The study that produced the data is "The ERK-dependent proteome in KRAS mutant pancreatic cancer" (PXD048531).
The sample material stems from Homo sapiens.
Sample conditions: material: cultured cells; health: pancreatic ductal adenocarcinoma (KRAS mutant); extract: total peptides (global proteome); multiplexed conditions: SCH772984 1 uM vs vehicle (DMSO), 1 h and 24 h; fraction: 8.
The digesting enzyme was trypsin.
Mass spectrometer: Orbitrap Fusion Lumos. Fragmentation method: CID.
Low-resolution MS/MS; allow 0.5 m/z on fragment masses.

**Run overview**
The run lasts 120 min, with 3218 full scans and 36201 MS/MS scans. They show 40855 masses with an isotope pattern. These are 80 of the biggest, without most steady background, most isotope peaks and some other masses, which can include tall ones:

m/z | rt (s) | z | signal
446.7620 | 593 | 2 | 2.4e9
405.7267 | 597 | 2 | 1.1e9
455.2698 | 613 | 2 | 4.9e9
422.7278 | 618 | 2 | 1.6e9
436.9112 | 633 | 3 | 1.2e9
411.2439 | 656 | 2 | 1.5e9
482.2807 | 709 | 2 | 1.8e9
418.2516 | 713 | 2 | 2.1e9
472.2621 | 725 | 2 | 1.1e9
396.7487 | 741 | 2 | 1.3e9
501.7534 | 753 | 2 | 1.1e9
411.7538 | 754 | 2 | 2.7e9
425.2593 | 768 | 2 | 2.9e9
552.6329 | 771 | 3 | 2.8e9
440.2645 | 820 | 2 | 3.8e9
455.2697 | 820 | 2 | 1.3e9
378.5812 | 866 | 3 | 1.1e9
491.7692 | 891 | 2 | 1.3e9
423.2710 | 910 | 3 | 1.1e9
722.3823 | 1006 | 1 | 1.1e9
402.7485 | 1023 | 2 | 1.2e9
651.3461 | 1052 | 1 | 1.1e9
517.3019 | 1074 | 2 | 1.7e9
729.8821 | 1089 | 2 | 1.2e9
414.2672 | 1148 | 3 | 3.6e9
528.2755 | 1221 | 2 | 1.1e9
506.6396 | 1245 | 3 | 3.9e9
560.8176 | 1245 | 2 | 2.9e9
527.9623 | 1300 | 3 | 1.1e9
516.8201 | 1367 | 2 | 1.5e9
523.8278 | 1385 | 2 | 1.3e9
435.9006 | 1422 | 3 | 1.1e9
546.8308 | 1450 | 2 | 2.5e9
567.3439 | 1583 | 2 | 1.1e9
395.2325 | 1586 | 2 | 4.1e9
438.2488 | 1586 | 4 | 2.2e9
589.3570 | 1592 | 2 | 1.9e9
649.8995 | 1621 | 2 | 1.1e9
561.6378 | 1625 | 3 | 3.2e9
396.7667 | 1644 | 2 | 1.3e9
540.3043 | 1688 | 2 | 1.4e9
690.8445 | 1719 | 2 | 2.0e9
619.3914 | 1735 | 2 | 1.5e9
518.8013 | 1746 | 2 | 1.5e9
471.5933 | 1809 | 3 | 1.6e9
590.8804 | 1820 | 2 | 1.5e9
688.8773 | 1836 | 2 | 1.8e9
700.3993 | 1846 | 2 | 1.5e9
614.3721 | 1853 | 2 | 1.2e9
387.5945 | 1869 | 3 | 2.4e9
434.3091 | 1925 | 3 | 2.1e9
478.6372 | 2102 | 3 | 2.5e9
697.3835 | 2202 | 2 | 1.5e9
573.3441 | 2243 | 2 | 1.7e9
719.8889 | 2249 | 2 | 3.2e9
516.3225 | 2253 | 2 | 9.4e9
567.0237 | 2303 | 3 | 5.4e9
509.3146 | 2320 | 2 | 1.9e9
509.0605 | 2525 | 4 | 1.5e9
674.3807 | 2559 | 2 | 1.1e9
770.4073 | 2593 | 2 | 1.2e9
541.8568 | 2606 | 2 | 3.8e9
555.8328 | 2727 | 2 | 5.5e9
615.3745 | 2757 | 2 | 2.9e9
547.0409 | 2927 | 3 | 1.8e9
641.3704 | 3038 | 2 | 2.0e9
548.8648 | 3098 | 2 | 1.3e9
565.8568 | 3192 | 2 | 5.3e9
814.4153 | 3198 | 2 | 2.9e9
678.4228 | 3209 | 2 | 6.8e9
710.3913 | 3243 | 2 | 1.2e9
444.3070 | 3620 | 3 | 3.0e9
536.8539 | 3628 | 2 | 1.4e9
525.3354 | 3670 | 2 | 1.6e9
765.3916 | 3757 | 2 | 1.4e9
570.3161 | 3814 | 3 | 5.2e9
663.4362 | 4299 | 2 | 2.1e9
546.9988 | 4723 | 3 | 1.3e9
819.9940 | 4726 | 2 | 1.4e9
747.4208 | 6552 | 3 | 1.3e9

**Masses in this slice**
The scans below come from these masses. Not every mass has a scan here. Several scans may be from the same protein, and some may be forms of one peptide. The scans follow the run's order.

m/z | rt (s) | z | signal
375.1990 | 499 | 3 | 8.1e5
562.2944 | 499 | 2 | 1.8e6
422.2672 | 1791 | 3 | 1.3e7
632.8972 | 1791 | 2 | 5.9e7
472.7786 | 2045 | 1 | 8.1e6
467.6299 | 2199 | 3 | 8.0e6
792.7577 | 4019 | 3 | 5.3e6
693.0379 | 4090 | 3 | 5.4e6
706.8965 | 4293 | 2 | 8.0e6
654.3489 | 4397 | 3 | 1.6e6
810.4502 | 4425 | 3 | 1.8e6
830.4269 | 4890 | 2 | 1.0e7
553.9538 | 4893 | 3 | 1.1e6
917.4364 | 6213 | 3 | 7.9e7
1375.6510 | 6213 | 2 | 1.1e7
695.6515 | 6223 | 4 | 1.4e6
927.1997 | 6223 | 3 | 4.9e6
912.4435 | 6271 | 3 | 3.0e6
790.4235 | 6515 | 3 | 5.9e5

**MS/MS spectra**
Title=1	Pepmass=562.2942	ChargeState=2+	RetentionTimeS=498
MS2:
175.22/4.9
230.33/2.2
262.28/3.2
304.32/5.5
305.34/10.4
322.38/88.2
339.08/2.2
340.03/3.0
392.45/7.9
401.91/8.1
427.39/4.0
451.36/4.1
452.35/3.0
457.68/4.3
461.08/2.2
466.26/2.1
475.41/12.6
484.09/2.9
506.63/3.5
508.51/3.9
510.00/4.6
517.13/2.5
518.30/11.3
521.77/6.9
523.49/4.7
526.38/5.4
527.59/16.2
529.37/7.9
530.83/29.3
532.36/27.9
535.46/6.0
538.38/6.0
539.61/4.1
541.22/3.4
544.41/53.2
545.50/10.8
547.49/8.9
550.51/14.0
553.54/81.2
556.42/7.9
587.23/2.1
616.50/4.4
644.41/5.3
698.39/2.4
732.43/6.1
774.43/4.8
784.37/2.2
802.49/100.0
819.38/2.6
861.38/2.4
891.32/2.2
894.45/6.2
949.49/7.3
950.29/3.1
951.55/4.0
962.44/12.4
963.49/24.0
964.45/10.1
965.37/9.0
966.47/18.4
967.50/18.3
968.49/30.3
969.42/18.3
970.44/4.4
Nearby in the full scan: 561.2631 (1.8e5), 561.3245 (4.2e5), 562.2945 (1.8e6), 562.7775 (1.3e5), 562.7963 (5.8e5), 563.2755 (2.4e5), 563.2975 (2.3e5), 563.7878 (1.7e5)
Possible identities: {"[TMTpro]-SHSGEFR": 0.90}
From: E3 ubiquitin-protein ligase ZNF598 (ZNF598, Q86UK7)
Assignments: y1 (175.22), y2 (322.38), y3 (451.36), y4 (508.51), y6 (732.43), b1 (392.45), b2 (529.37), b3 (616.50), b5 (802.49), b5^2 (401.91), b6 (949.49), b6^2 (475.41), y2-18 (304.32), y2-17 (305.34), p-18^2 (553.54), b6 isotope (950.29)

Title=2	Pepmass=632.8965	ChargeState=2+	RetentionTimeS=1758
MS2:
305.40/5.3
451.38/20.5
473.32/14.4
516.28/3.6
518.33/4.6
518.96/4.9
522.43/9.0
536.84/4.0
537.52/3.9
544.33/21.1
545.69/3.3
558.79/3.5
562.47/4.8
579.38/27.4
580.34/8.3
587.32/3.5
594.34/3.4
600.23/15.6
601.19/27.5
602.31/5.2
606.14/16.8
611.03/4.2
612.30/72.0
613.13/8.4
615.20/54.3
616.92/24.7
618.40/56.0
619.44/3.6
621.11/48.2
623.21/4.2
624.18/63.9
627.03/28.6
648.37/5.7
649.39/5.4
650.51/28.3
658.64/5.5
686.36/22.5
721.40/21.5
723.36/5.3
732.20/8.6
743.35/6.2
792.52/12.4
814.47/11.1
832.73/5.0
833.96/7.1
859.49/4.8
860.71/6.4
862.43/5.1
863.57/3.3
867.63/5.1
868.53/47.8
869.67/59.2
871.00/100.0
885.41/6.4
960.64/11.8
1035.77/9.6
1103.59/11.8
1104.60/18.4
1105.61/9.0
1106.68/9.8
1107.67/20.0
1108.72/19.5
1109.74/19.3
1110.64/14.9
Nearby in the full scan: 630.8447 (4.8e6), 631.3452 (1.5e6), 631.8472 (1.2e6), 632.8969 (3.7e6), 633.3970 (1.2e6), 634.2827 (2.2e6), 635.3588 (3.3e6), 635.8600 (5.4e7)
Possible identities: {"[TMTpro]-PAAAAGAK[TMTpro]": 0.90}
Assignments: y1 (451.38), y2 (522.43), y3 (579.38), y4 (650.51), y5 (721.40), y6 (792.52), b2 (473.32), b3 (544.33), b5 (686.36), b6 (743.35), b7 (814.47), a3 (516.28), p-18^2 (624.18), y3 isotope (580.34)

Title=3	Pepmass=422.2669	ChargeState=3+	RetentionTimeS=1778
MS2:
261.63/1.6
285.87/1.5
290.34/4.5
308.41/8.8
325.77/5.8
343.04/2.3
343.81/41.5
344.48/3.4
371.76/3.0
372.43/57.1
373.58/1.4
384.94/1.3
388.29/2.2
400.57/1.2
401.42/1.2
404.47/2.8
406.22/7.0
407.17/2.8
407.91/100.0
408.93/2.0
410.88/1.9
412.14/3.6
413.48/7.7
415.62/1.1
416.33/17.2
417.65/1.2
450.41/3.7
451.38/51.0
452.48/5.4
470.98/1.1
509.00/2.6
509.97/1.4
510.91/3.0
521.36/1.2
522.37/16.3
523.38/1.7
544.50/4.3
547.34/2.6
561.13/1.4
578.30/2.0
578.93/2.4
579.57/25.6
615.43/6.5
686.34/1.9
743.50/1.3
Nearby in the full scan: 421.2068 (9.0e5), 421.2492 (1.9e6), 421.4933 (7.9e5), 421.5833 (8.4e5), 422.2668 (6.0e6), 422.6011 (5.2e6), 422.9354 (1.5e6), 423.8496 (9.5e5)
Possible identities: {"[TMTpro]-PAAAAGAK[TMTpro]": 0.45, "[TMTpro]-APAAAGAK[TMTpro]": 0.35}
Assignments, assuming the first: y1 (451.38), y2 (522.37), y3 (579.57), y3^2 (290.34), y4^2 (325.77), b3 (544.50), b4 (615.43), b4^2 (308.41), b5^2 (343.81), b6^2 (372.43), b7^2 (407.91), p-18^3 (416.33), y1 isotope (452.48), y2 isotope (523.38)

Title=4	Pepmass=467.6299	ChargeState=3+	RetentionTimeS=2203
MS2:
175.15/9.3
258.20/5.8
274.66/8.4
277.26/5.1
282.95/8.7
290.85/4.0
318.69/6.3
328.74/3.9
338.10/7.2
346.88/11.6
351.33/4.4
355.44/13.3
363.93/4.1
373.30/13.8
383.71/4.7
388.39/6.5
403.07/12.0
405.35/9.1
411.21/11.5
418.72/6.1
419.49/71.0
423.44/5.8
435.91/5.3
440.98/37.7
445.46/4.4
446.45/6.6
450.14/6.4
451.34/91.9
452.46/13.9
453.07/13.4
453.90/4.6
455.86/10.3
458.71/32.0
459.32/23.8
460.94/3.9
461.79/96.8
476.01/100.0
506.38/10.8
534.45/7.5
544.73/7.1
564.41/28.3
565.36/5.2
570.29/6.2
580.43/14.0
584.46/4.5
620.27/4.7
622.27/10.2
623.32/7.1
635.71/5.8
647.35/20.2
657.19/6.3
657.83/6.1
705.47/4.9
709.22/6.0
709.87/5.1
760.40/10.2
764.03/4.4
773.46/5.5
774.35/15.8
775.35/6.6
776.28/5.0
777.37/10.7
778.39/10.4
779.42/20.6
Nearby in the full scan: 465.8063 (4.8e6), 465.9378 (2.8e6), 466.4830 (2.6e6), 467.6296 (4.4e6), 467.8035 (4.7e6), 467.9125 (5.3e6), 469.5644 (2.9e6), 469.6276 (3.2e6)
Possible identities: {"[TMTpro]-IFGSQIK[TMTpro]": 0.80, "[TMTpro]-LFGSQLK[TMTpro]": 0.20}
From: Bromodomain-containing protein 8 (BRD8, Q9H0E9) (or a close relative)
Assignments, assuming the first: y1 (451.34), y2 (564.41), y4 (779.42), y5^2 (418.72), b3 (622.27), b4^2 (355.44), b5^2 (419.49), b6^2 (476.01), p-18^3 (461.79), y1 isotope (452.46)

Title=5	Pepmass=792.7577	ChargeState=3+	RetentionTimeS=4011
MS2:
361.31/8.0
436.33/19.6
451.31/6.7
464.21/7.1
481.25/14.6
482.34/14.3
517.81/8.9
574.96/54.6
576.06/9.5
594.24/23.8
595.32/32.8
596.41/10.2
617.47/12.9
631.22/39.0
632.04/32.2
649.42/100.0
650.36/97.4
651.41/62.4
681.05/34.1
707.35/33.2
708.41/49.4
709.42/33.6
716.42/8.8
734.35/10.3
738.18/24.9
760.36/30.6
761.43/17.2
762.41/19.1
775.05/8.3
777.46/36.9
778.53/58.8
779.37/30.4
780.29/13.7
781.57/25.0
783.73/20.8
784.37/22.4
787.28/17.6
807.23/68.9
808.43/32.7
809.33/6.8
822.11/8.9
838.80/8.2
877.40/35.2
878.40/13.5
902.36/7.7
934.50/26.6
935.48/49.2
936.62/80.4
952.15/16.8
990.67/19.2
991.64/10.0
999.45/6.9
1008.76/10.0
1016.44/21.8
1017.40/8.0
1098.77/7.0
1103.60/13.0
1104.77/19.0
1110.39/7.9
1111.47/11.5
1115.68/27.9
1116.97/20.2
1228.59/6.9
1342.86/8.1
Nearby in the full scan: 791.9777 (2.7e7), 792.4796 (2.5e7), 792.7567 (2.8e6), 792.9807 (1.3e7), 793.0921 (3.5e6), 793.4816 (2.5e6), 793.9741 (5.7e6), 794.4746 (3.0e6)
Possible identities: {"[TMTpro]-GATLSHYNIVNNSNILGER": 0.99}
From: Medium-chain acyl-CoA ligase ACSF2, mitochondrial (ACSF2, Q96CM8)
Assignments: y3 (361.31), y8 (902.36), y9 (1016.44), y10 (1115.68), y11 (1228.59), y14^2 (822.11), b5 (734.35), b6^2 (436.33), b7^2 (517.81), b8^2 (574.96), b9^2 (631.22), b10^2 (681.05), b11^2 (738.18), b13^2 (838.80), b15^2 (952.15), b16^2 (1008.76), b5-18 (716.42), y12 or b10-18 (1342.86), y9 isotope (1017.40)

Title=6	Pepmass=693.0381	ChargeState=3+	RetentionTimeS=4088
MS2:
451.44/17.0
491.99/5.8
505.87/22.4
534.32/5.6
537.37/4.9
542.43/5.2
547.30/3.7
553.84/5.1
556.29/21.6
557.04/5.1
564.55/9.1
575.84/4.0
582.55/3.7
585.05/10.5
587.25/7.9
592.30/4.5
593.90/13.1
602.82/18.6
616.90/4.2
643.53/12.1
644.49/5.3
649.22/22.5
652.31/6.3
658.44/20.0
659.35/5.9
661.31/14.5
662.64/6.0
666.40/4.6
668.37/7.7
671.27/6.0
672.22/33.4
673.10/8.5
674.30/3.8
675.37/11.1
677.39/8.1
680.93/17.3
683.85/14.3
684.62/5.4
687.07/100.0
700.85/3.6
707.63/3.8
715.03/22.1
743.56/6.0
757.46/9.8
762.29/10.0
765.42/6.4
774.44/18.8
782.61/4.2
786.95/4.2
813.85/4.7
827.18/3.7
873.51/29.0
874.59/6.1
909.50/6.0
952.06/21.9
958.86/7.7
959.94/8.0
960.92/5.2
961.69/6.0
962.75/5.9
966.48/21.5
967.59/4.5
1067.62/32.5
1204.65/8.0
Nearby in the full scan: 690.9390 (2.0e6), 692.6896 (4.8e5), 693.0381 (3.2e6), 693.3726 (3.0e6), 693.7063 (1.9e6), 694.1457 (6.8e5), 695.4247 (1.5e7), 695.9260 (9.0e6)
Possible identities: {"[TMTpro]-GGELLVHTGFLGSSQDR": 0.99}
From: Type-1 angiotensin II receptor-associated protein (AGTRAP, Q6RW13)
Assignments: y5 (592.30), y6 (649.22), y7 (762.29), y8 (909.50), y9 (966.48), y10 (1067.62), y10^2 (534.32), y11 (1204.65), y11^2 (602.82), y12^2 (652.31), y14^2 (765.42), b4 (661.31), b5 (774.44), b6 (873.51), b7^2 (505.87), b8^2 (556.29), b9^2 (585.05), b10^2 (658.44), b11^2 (715.03), b12^2 (743.56), b13^2 (786.95), b16^2 (952.06), y11-18^2 (593.90), p-18^3 (687.07), b6 isotope (874.59), y9 isotope (967.59)

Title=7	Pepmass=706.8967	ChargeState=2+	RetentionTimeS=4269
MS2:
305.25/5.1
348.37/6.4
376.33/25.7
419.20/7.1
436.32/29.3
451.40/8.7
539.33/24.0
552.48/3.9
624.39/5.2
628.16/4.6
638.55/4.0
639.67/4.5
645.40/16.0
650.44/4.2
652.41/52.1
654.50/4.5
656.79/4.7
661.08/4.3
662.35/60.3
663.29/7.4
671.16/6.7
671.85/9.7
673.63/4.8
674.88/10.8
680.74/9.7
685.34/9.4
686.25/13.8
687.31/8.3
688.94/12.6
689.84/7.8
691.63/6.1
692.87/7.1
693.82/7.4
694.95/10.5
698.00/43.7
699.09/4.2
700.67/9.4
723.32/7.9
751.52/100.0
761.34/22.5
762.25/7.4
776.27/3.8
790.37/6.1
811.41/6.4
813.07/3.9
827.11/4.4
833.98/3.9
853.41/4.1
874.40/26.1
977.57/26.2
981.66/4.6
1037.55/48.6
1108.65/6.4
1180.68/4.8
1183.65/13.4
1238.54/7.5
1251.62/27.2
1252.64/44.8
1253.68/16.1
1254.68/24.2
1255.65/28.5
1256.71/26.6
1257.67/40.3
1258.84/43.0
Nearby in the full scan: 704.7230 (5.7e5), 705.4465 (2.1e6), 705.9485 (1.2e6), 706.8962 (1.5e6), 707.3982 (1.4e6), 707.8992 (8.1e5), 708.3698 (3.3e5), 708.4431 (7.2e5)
Possible identities: {"[TMTpro]-AYLVPENFR": 0.99}
From: E3 ubiquitin-protein ligase ZNF598 (ZNF598, Q86UK7)
Assignments: y3 (436.32), y5 (662.35), y6 (761.34), y7 (874.40), y8 (1037.55), b1 (376.33), b2 (539.33), b3 (652.41), b4 (751.52), b6 (977.57), b8 (1238.54), y2-17 (305.25), y3-17 (419.20), y5-17 (645.40), a1 (348.37), a3 (624.39), p-18^2 (698.00), y5 isotope (663.29), y6 isotope (762.25)

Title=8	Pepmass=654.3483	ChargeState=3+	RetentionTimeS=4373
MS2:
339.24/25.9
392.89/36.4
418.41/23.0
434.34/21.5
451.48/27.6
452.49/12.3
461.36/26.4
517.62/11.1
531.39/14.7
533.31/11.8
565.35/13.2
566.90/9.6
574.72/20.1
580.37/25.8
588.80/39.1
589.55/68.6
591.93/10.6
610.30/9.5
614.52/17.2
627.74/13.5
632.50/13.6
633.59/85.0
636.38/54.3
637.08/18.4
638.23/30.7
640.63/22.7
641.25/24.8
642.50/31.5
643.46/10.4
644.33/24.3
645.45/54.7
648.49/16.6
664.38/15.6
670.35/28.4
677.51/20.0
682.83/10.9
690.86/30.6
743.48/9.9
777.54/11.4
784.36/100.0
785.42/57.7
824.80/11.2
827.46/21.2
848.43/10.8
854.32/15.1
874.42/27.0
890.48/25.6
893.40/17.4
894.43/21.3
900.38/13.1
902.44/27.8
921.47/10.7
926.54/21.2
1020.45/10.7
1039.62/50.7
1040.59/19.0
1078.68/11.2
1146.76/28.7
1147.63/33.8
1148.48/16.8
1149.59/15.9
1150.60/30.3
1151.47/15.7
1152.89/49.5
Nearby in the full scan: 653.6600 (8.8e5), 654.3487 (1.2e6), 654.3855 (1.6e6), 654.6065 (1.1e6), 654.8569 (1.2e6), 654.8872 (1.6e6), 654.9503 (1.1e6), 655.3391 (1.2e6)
Possible identities: {"[TMTpro]-LDMYVLHPPSAGAER with an M+1 precursor": 0.99}
From: Microtubule-associated protein 1S (MAP1S, Q66K74)
Assignments: y8 (784.36), y8^2 (392.89), y9 (921.47), y9^2 (461.36), b1 (418.41), b2 (533.31), b3 (664.38), b4 (827.46), b5 (926.54), b6 (1039.62), b7^2 (588.80), b14^2 (893.40), a3 (636.38), y8 isotope (785.42), b6 isotope (1040.59)

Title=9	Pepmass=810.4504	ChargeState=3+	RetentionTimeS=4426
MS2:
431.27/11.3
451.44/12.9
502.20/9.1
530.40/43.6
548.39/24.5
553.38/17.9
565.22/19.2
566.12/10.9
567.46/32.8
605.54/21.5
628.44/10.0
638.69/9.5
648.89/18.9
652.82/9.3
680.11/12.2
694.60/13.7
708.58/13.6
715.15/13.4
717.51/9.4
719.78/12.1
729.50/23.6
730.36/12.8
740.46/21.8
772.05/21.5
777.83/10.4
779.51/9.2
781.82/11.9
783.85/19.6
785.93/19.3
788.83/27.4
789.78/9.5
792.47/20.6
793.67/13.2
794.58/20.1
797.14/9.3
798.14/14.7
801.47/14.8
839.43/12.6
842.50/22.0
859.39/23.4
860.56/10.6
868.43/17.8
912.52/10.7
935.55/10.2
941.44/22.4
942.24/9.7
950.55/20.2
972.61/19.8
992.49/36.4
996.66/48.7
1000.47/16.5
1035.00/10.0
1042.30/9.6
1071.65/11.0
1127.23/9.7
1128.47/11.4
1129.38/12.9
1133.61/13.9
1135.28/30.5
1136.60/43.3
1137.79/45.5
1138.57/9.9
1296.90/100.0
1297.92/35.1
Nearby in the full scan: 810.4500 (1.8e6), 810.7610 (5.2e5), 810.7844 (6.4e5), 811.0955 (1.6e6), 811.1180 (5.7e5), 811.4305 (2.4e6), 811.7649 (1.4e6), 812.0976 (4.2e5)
Possible identities: {"[TMTpro]-GPAPLQQHPQVLLWEQQR": 0.99}
From: Histone deacetylase 7 (HDAC7, Q8WUI4)
Assignments: y3 (431.27), y6 (859.39), y7 (972.61), y8 (1071.65), y10 (1296.90), y10^2 (648.89), y11^2 (717.51), y12^2 (781.82), y15^2 (950.55), b3 (530.40), b5 (740.46), b7 (996.66), b8 (1133.61), b8^2 (567.46), b10^2 (680.11), b12^2 (785.93), b14^2 (935.55), b15^2 (1000.47), b17^2 (1128.47), b11^2 or y5-17 (729.50), y6-17 or b13^2 (842.50), y6 isotope (860.56), y10 isotope (1297.92)

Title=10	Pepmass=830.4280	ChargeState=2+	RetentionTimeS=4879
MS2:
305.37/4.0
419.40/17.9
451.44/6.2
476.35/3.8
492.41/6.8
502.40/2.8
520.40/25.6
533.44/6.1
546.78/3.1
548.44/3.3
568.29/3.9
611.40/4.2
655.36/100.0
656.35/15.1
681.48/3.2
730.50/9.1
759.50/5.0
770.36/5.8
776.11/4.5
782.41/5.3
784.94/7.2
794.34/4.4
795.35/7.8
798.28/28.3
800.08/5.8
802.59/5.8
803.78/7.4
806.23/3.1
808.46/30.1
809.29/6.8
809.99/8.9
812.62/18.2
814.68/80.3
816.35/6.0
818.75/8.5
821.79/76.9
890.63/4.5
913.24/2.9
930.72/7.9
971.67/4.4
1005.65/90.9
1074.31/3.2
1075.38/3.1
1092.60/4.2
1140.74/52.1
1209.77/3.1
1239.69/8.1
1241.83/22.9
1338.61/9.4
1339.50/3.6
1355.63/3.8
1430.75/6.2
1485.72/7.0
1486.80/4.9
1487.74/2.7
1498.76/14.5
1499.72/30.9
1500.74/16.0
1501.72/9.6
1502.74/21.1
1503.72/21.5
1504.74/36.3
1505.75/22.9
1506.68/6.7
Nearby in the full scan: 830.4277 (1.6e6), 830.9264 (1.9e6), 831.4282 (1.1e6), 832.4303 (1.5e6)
Possible identities: {"[TMTpro]-NTPLC[Carbamidomethyl]DSFVFR": 0.99}
From: Fatty acid CoA ligase Acsl3 (ACSL3, O95573)
Assignments: y4 (568.29), y5 (655.36), y6 (770.36), y9 (1140.74), y10 (1241.83), b1 (419.40), b2 (520.40), b4 (730.50), b5 (890.63), b6 (1005.65), b7 (1092.60), b8 (1239.69), b9 (1338.61), b10 (1485.72), y2-17 (305.37), b2-18 (502.40), a2 (492.41), p-18^2 (821.79), y5 isotope (656.35), b9 isotope (1339.50), b10 isotope (1486.80)

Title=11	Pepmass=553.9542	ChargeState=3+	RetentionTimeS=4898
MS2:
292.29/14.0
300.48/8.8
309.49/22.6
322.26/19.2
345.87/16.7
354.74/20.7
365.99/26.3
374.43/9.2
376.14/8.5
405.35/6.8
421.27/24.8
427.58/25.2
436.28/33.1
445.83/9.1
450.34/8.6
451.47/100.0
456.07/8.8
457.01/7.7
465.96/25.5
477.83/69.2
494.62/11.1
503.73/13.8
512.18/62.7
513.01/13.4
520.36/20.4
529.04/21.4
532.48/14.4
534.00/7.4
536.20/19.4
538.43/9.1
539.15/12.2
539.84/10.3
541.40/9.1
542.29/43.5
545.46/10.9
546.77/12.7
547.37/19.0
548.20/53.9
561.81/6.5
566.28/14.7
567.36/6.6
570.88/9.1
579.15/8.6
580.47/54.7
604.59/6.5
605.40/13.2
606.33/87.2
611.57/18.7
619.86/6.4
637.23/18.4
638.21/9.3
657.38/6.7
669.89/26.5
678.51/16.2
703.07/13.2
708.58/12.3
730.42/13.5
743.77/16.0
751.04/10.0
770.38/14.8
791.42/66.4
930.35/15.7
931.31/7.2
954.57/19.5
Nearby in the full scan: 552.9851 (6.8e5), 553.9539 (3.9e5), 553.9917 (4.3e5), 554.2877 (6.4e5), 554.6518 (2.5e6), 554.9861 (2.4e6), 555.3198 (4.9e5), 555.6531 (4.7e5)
The same neutral mass as scan 10, in a different charge state and at about the same time. Recurring here: that scan's b2, b4 and y6.
Possible identities: {"[TMTpro]-NTPLC[Carbamidomethyl]DSFVFR": 0.98}
From: Fatty acid CoA ligase Acsl3 (ACSL3, O95573)
Assignments: y2 (322.26), y3 (421.27), y6 (770.38), y7 (930.35), y7^2 (465.96), y9^2 (570.88), b2 (520.36), b4 (730.42), b5^2 (445.83), b7^2 (546.77), b9^2 (669.89), y9-18^2 (561.81), p-18^3 (548.20), y7 isotope (931.31)

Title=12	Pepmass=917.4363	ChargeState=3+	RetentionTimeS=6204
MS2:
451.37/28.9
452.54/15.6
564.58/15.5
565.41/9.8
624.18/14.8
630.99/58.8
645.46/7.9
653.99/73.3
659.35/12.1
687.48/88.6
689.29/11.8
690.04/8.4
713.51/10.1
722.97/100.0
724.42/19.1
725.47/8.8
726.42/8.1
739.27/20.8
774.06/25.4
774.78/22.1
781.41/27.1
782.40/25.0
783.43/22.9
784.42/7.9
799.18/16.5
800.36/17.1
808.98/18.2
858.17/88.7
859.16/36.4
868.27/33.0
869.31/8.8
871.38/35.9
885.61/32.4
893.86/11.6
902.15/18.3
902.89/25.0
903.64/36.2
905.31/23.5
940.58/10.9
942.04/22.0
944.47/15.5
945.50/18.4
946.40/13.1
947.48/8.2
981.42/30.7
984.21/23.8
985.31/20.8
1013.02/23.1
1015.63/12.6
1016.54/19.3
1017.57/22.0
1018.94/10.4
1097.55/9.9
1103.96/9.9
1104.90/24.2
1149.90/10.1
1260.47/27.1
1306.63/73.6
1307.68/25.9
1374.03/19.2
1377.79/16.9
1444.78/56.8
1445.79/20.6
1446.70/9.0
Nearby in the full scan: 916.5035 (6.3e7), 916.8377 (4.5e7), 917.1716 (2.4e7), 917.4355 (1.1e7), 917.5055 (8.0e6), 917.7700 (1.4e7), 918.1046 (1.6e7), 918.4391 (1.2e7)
Possible identities: {"[TMTpro]-TFC[Carbamidomethyl]GTPEYLAPEVLEDNDYGR": 0.99}
From: RAC-beta serine/threonine-protein kinase (AKT2, P31751) (or a close relative)
Assignments: y5 (624.18), y6 (739.27), y7 (868.27), y8 (981.42), y11 (1306.63), y11^2 (653.99), y12 (1377.79), y12^2 (689.29), y16^2 (940.58), b3 (713.51), b5 (871.38), b7 (1097.55), b8 (1260.47), b8^2 (630.99), b9^2 (687.48), b10 (1444.78), b10^2 (722.97), b13^2 (885.61), b14^2 (942.04), y7 isotope (869.31), y11 isotope (1307.68), b10 isotope (1445.79)

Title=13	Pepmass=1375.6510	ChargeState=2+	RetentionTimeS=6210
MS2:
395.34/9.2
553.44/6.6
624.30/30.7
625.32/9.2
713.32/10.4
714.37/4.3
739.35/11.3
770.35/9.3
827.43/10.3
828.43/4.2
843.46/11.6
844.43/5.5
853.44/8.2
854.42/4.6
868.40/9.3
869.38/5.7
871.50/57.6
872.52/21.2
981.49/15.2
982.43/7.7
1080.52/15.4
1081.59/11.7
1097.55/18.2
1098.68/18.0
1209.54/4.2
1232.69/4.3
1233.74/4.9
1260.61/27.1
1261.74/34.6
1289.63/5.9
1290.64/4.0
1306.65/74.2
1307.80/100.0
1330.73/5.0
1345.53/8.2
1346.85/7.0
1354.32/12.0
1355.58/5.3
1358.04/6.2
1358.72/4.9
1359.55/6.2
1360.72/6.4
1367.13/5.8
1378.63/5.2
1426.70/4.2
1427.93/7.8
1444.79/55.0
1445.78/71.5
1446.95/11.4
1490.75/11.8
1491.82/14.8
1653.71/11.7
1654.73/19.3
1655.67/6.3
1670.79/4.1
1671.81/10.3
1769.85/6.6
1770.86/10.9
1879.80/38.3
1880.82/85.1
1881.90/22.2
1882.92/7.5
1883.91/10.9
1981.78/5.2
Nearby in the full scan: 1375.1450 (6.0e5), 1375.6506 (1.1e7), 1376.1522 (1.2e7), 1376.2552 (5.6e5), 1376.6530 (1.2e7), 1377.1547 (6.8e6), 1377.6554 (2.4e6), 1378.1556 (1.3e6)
The same neutral mass as scan 12, at another charge and at about the same time. Recurring here: that scan's b7, b8, b10, y5, y6, y7, y8 and y11.
Possible identities: {"[TMTpro]-TFC[Carbamidomethyl]GTPEYLAPEVLEDNDYGR": 0.99}
From: RAC-beta serine/threonine-protein kinase (AKT2, P31751) (or a close relative)
Assignments: y3 (395.34), y5 (624.30), y6 (739.35), y7 (868.40), y8 (981.49), y9 (1080.52), y10 (1209.54), y11 (1306.65), y13 (1490.75), y14 (1653.71), y14^2 (827.43), y16 (1879.80), b2 (553.44), b3 (713.32), b4 (770.35), b5 (871.50), b7 (1097.55), b8 (1260.61), b10 (1444.79), b12 (1670.79), b13 (1769.85), y11-17 (1289.63), y12-18 (1359.55), y12-17 (1360.72), b5-18 (853.44), b9-18 (1355.58), b10-18 (1426.70), a5 (843.46), a8 (1232.69), y5 isotope (625.32), b3 isotope (714.37), y7 isotope (869.38), b5 isotope (872.52), y8 isotope (982.43), y9 isotope (1081.59), y11-17 isotope (1290.64)

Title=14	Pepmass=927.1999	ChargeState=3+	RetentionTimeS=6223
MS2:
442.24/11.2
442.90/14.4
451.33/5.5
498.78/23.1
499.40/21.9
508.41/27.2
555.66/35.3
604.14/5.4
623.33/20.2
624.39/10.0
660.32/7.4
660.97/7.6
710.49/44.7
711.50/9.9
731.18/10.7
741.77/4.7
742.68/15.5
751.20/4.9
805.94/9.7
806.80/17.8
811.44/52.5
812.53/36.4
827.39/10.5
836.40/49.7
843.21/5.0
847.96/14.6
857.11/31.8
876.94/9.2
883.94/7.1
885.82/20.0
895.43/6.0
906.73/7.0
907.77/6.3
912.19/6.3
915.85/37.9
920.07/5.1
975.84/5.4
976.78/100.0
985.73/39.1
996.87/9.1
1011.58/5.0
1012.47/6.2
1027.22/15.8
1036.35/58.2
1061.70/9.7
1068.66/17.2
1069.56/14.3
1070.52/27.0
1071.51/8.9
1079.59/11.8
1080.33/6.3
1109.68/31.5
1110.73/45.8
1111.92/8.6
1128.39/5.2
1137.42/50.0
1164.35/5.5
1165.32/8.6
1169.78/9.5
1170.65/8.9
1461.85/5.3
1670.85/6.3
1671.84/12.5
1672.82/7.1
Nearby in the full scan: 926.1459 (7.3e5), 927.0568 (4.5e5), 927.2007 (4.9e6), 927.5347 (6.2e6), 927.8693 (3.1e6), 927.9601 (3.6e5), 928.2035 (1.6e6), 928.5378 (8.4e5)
Possible identities: {"[TMTpro]-LHSLQLLPIYQTGSLTSDGK[TMTpro]": 0.99}
From: BLOC-2 complex member HPS3 (HPS3, Q969F9)
Assignments: y1 (451.33), y2 (508.41), y3 (623.33), y4 (710.49), y5 (811.44), y7 (1011.58), y8 (1068.66), y9 (1169.78), y11^2 (731.18), y13 (1670.85), y13^2 (836.40), b5^2 (442.24), b6 (996.87), b6^2 (498.78), b7 (1109.68), b8^2 (604.14), b11^2 (805.94), b17^2 (1079.59), b19^2 (1165.32), y6-18 (906.73), b7^2 or b2 (555.66), b12-18^2 or b12-17^2 (847.96), b17-18^2 or b17-17^2 (1070.52), y4 isotope (711.50), y9 isotope (1170.65)

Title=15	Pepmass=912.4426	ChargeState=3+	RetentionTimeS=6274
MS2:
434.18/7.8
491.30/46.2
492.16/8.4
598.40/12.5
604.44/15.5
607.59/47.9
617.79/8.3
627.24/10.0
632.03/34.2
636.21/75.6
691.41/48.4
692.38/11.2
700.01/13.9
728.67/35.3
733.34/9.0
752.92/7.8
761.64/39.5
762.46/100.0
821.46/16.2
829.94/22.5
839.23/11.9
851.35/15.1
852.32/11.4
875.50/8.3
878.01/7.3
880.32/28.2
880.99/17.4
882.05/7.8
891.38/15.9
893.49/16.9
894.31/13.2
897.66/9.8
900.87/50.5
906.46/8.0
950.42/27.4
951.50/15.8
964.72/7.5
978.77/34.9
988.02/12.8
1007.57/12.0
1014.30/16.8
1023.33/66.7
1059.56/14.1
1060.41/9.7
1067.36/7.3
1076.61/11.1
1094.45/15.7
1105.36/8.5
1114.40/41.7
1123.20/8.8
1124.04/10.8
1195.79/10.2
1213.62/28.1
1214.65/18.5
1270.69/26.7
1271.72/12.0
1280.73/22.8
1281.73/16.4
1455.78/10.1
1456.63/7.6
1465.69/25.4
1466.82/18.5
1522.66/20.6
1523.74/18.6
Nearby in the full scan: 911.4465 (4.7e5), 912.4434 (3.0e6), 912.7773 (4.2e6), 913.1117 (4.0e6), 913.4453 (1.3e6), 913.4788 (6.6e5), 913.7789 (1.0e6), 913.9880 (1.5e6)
Possible identities: {"[TMTpro]-WC[Carbamidomethyl]AEVGSWGQGPGPSIASLGSDGR": 0.99}
From: Integrator complex assembly factor WDR73 (WDR73, Q6P4I2)
Assignments: y4 (434.18), y6 (604.44), y7 (691.41), y8 (762.46), y9 (875.50), y11 (1059.56), y13 (1213.62), y13^2 (607.59), y14 (1270.69), y14^2 (636.21), y15^2 (700.01), y16 (1455.78), y16^2 (728.67), y17^2 (821.46), y19^2 (893.49), b4 (851.35), b5 (950.42), b7 (1094.45), b8 (1280.73), b10 (1465.69), b11 (1522.66), b13^2 (839.23), b17^2 (1023.33), y13-18^2 (598.40), b7-18 (1076.61), b13-18^2 (829.94), b16-18^2 (978.77), b1 or y5 (491.30), b6 or y21^2 (1007.57), y23^2 or b19^2 (1123.20), p-18^3 (906.46), y7 isotope (692.38), b5 isotope (951.50), y11 isotope (1060.41), y13 isotope (1214.65), y14 isotope (1271.72), b8 isotope (1281.73), y16 isotope (1456.63), b10 isotope (1466.82), b11 isotope (1523.74)

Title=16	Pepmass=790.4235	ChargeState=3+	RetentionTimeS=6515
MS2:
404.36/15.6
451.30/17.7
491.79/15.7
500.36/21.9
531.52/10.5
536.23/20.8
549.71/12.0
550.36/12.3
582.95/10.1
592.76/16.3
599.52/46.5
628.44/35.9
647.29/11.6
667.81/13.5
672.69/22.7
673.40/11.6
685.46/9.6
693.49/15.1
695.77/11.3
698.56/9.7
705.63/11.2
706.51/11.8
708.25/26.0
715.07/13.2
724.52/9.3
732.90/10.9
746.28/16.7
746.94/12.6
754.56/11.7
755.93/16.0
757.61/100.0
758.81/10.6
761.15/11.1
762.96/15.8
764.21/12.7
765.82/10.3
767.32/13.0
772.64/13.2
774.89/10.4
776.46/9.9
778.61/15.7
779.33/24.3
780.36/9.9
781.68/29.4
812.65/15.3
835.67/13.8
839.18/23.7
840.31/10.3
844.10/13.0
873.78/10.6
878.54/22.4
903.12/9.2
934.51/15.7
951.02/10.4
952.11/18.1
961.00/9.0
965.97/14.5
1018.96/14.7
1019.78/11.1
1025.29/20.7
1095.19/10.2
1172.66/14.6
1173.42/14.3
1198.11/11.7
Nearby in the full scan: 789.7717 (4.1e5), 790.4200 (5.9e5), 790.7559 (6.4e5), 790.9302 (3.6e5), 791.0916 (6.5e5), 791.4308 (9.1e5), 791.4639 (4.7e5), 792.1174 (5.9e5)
Possible identities: {"[TMTpro]-LISPNLGVVFFNAC[Carbamidomethyl]EAASR": 0.90}
From: Microtubule-associated protein 1S (MAP1S, Q66K74)
Assignments: y4 (404.36), y6 (693.49), y8 (878.54), y10 (1172.66), b2 (531.52), b9^2 (599.52), b13^2 (839.18)

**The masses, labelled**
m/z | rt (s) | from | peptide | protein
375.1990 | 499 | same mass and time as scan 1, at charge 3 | [TMTpro]-SHSGEFR | ZNF598
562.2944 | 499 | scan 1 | [TMTpro]-SHSGEFR | ZNF598
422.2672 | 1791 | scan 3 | [TMTpro]-PAAAAGAK[TMTpro] (only a guess) | -
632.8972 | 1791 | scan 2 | [TMTpro]-PAAAAGAK[TMTpro] | -
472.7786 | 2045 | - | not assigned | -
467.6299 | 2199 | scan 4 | [TMTpro]-IFGSQIK[TMTpro] (I or L uncertain) | BRD8 (or a close relative)
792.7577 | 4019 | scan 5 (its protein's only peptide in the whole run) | [TMTpro]-GATLSHYNIVNNSNILGER | ACSF2 (rests on one peptide)
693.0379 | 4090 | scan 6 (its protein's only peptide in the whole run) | [TMTpro]-GGELLVHTGFLGSSQDR | AGTRAP (rests on one peptide)
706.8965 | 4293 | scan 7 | [TMTpro]-AYLVPENFR | ZNF598
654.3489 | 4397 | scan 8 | [TMTpro]-LDMYVLHPPSAGAER with an M+1 precursor | MAP1S
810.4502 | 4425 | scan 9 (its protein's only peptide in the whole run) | [TMTpro]-GPAPLQQHPQVLLWEQQR | HDAC7 (rests on one peptide)
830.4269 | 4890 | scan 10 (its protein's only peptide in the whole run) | [TMTpro]-NTPLC[Carbamidomethyl]DSFVFR | ACSL3 (rests on one peptide)
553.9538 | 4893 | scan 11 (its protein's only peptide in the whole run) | [TMTpro]-NTPLC[Carbamidomethyl]DSFVFR | ACSL3 (rests on one peptide)
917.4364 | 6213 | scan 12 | [TMTpro]-TFC[Carbamidomethyl]GTPEYLAPEVLEDNDYGR | AKT2 (or a close relative)
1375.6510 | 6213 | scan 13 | [TMTpro]-TFC[Carbamidomethyl]GTPEYLAPEVLEDNDYGR | AKT2 (or a close relative)
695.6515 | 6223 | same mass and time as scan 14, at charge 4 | [TMTpro]-LHSLQLLPIYQTGSLTSDGK[TMTpro] | HPS3
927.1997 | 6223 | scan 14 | [TMTpro]-LHSLQLLPIYQTGSLTSDGK[TMTpro] | HPS3
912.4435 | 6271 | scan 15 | [TMTpro]-WC[Carbamidomethyl]AEVGSWGQGPGPSIASLGSDGR | WDR73
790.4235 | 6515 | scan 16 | [TMTpro]-LISPNLGVVFFNAC[Carbamidomethyl]EAASR | MAP1S

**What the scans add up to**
- Scans 1 and 7: 2 peptides of E3 ubiquitin-protein ligase ZNF598 (ZNF598, Q86UK7). These scans cover residues 746-754 and 780-786 of its 904 residues.
- Scans 8 and 16: 2 peptides of Microtubule-associated protein 1S (MAP1S, Q66K74). These scans cover residues 329-347 and 393-407 of its 1059 residues.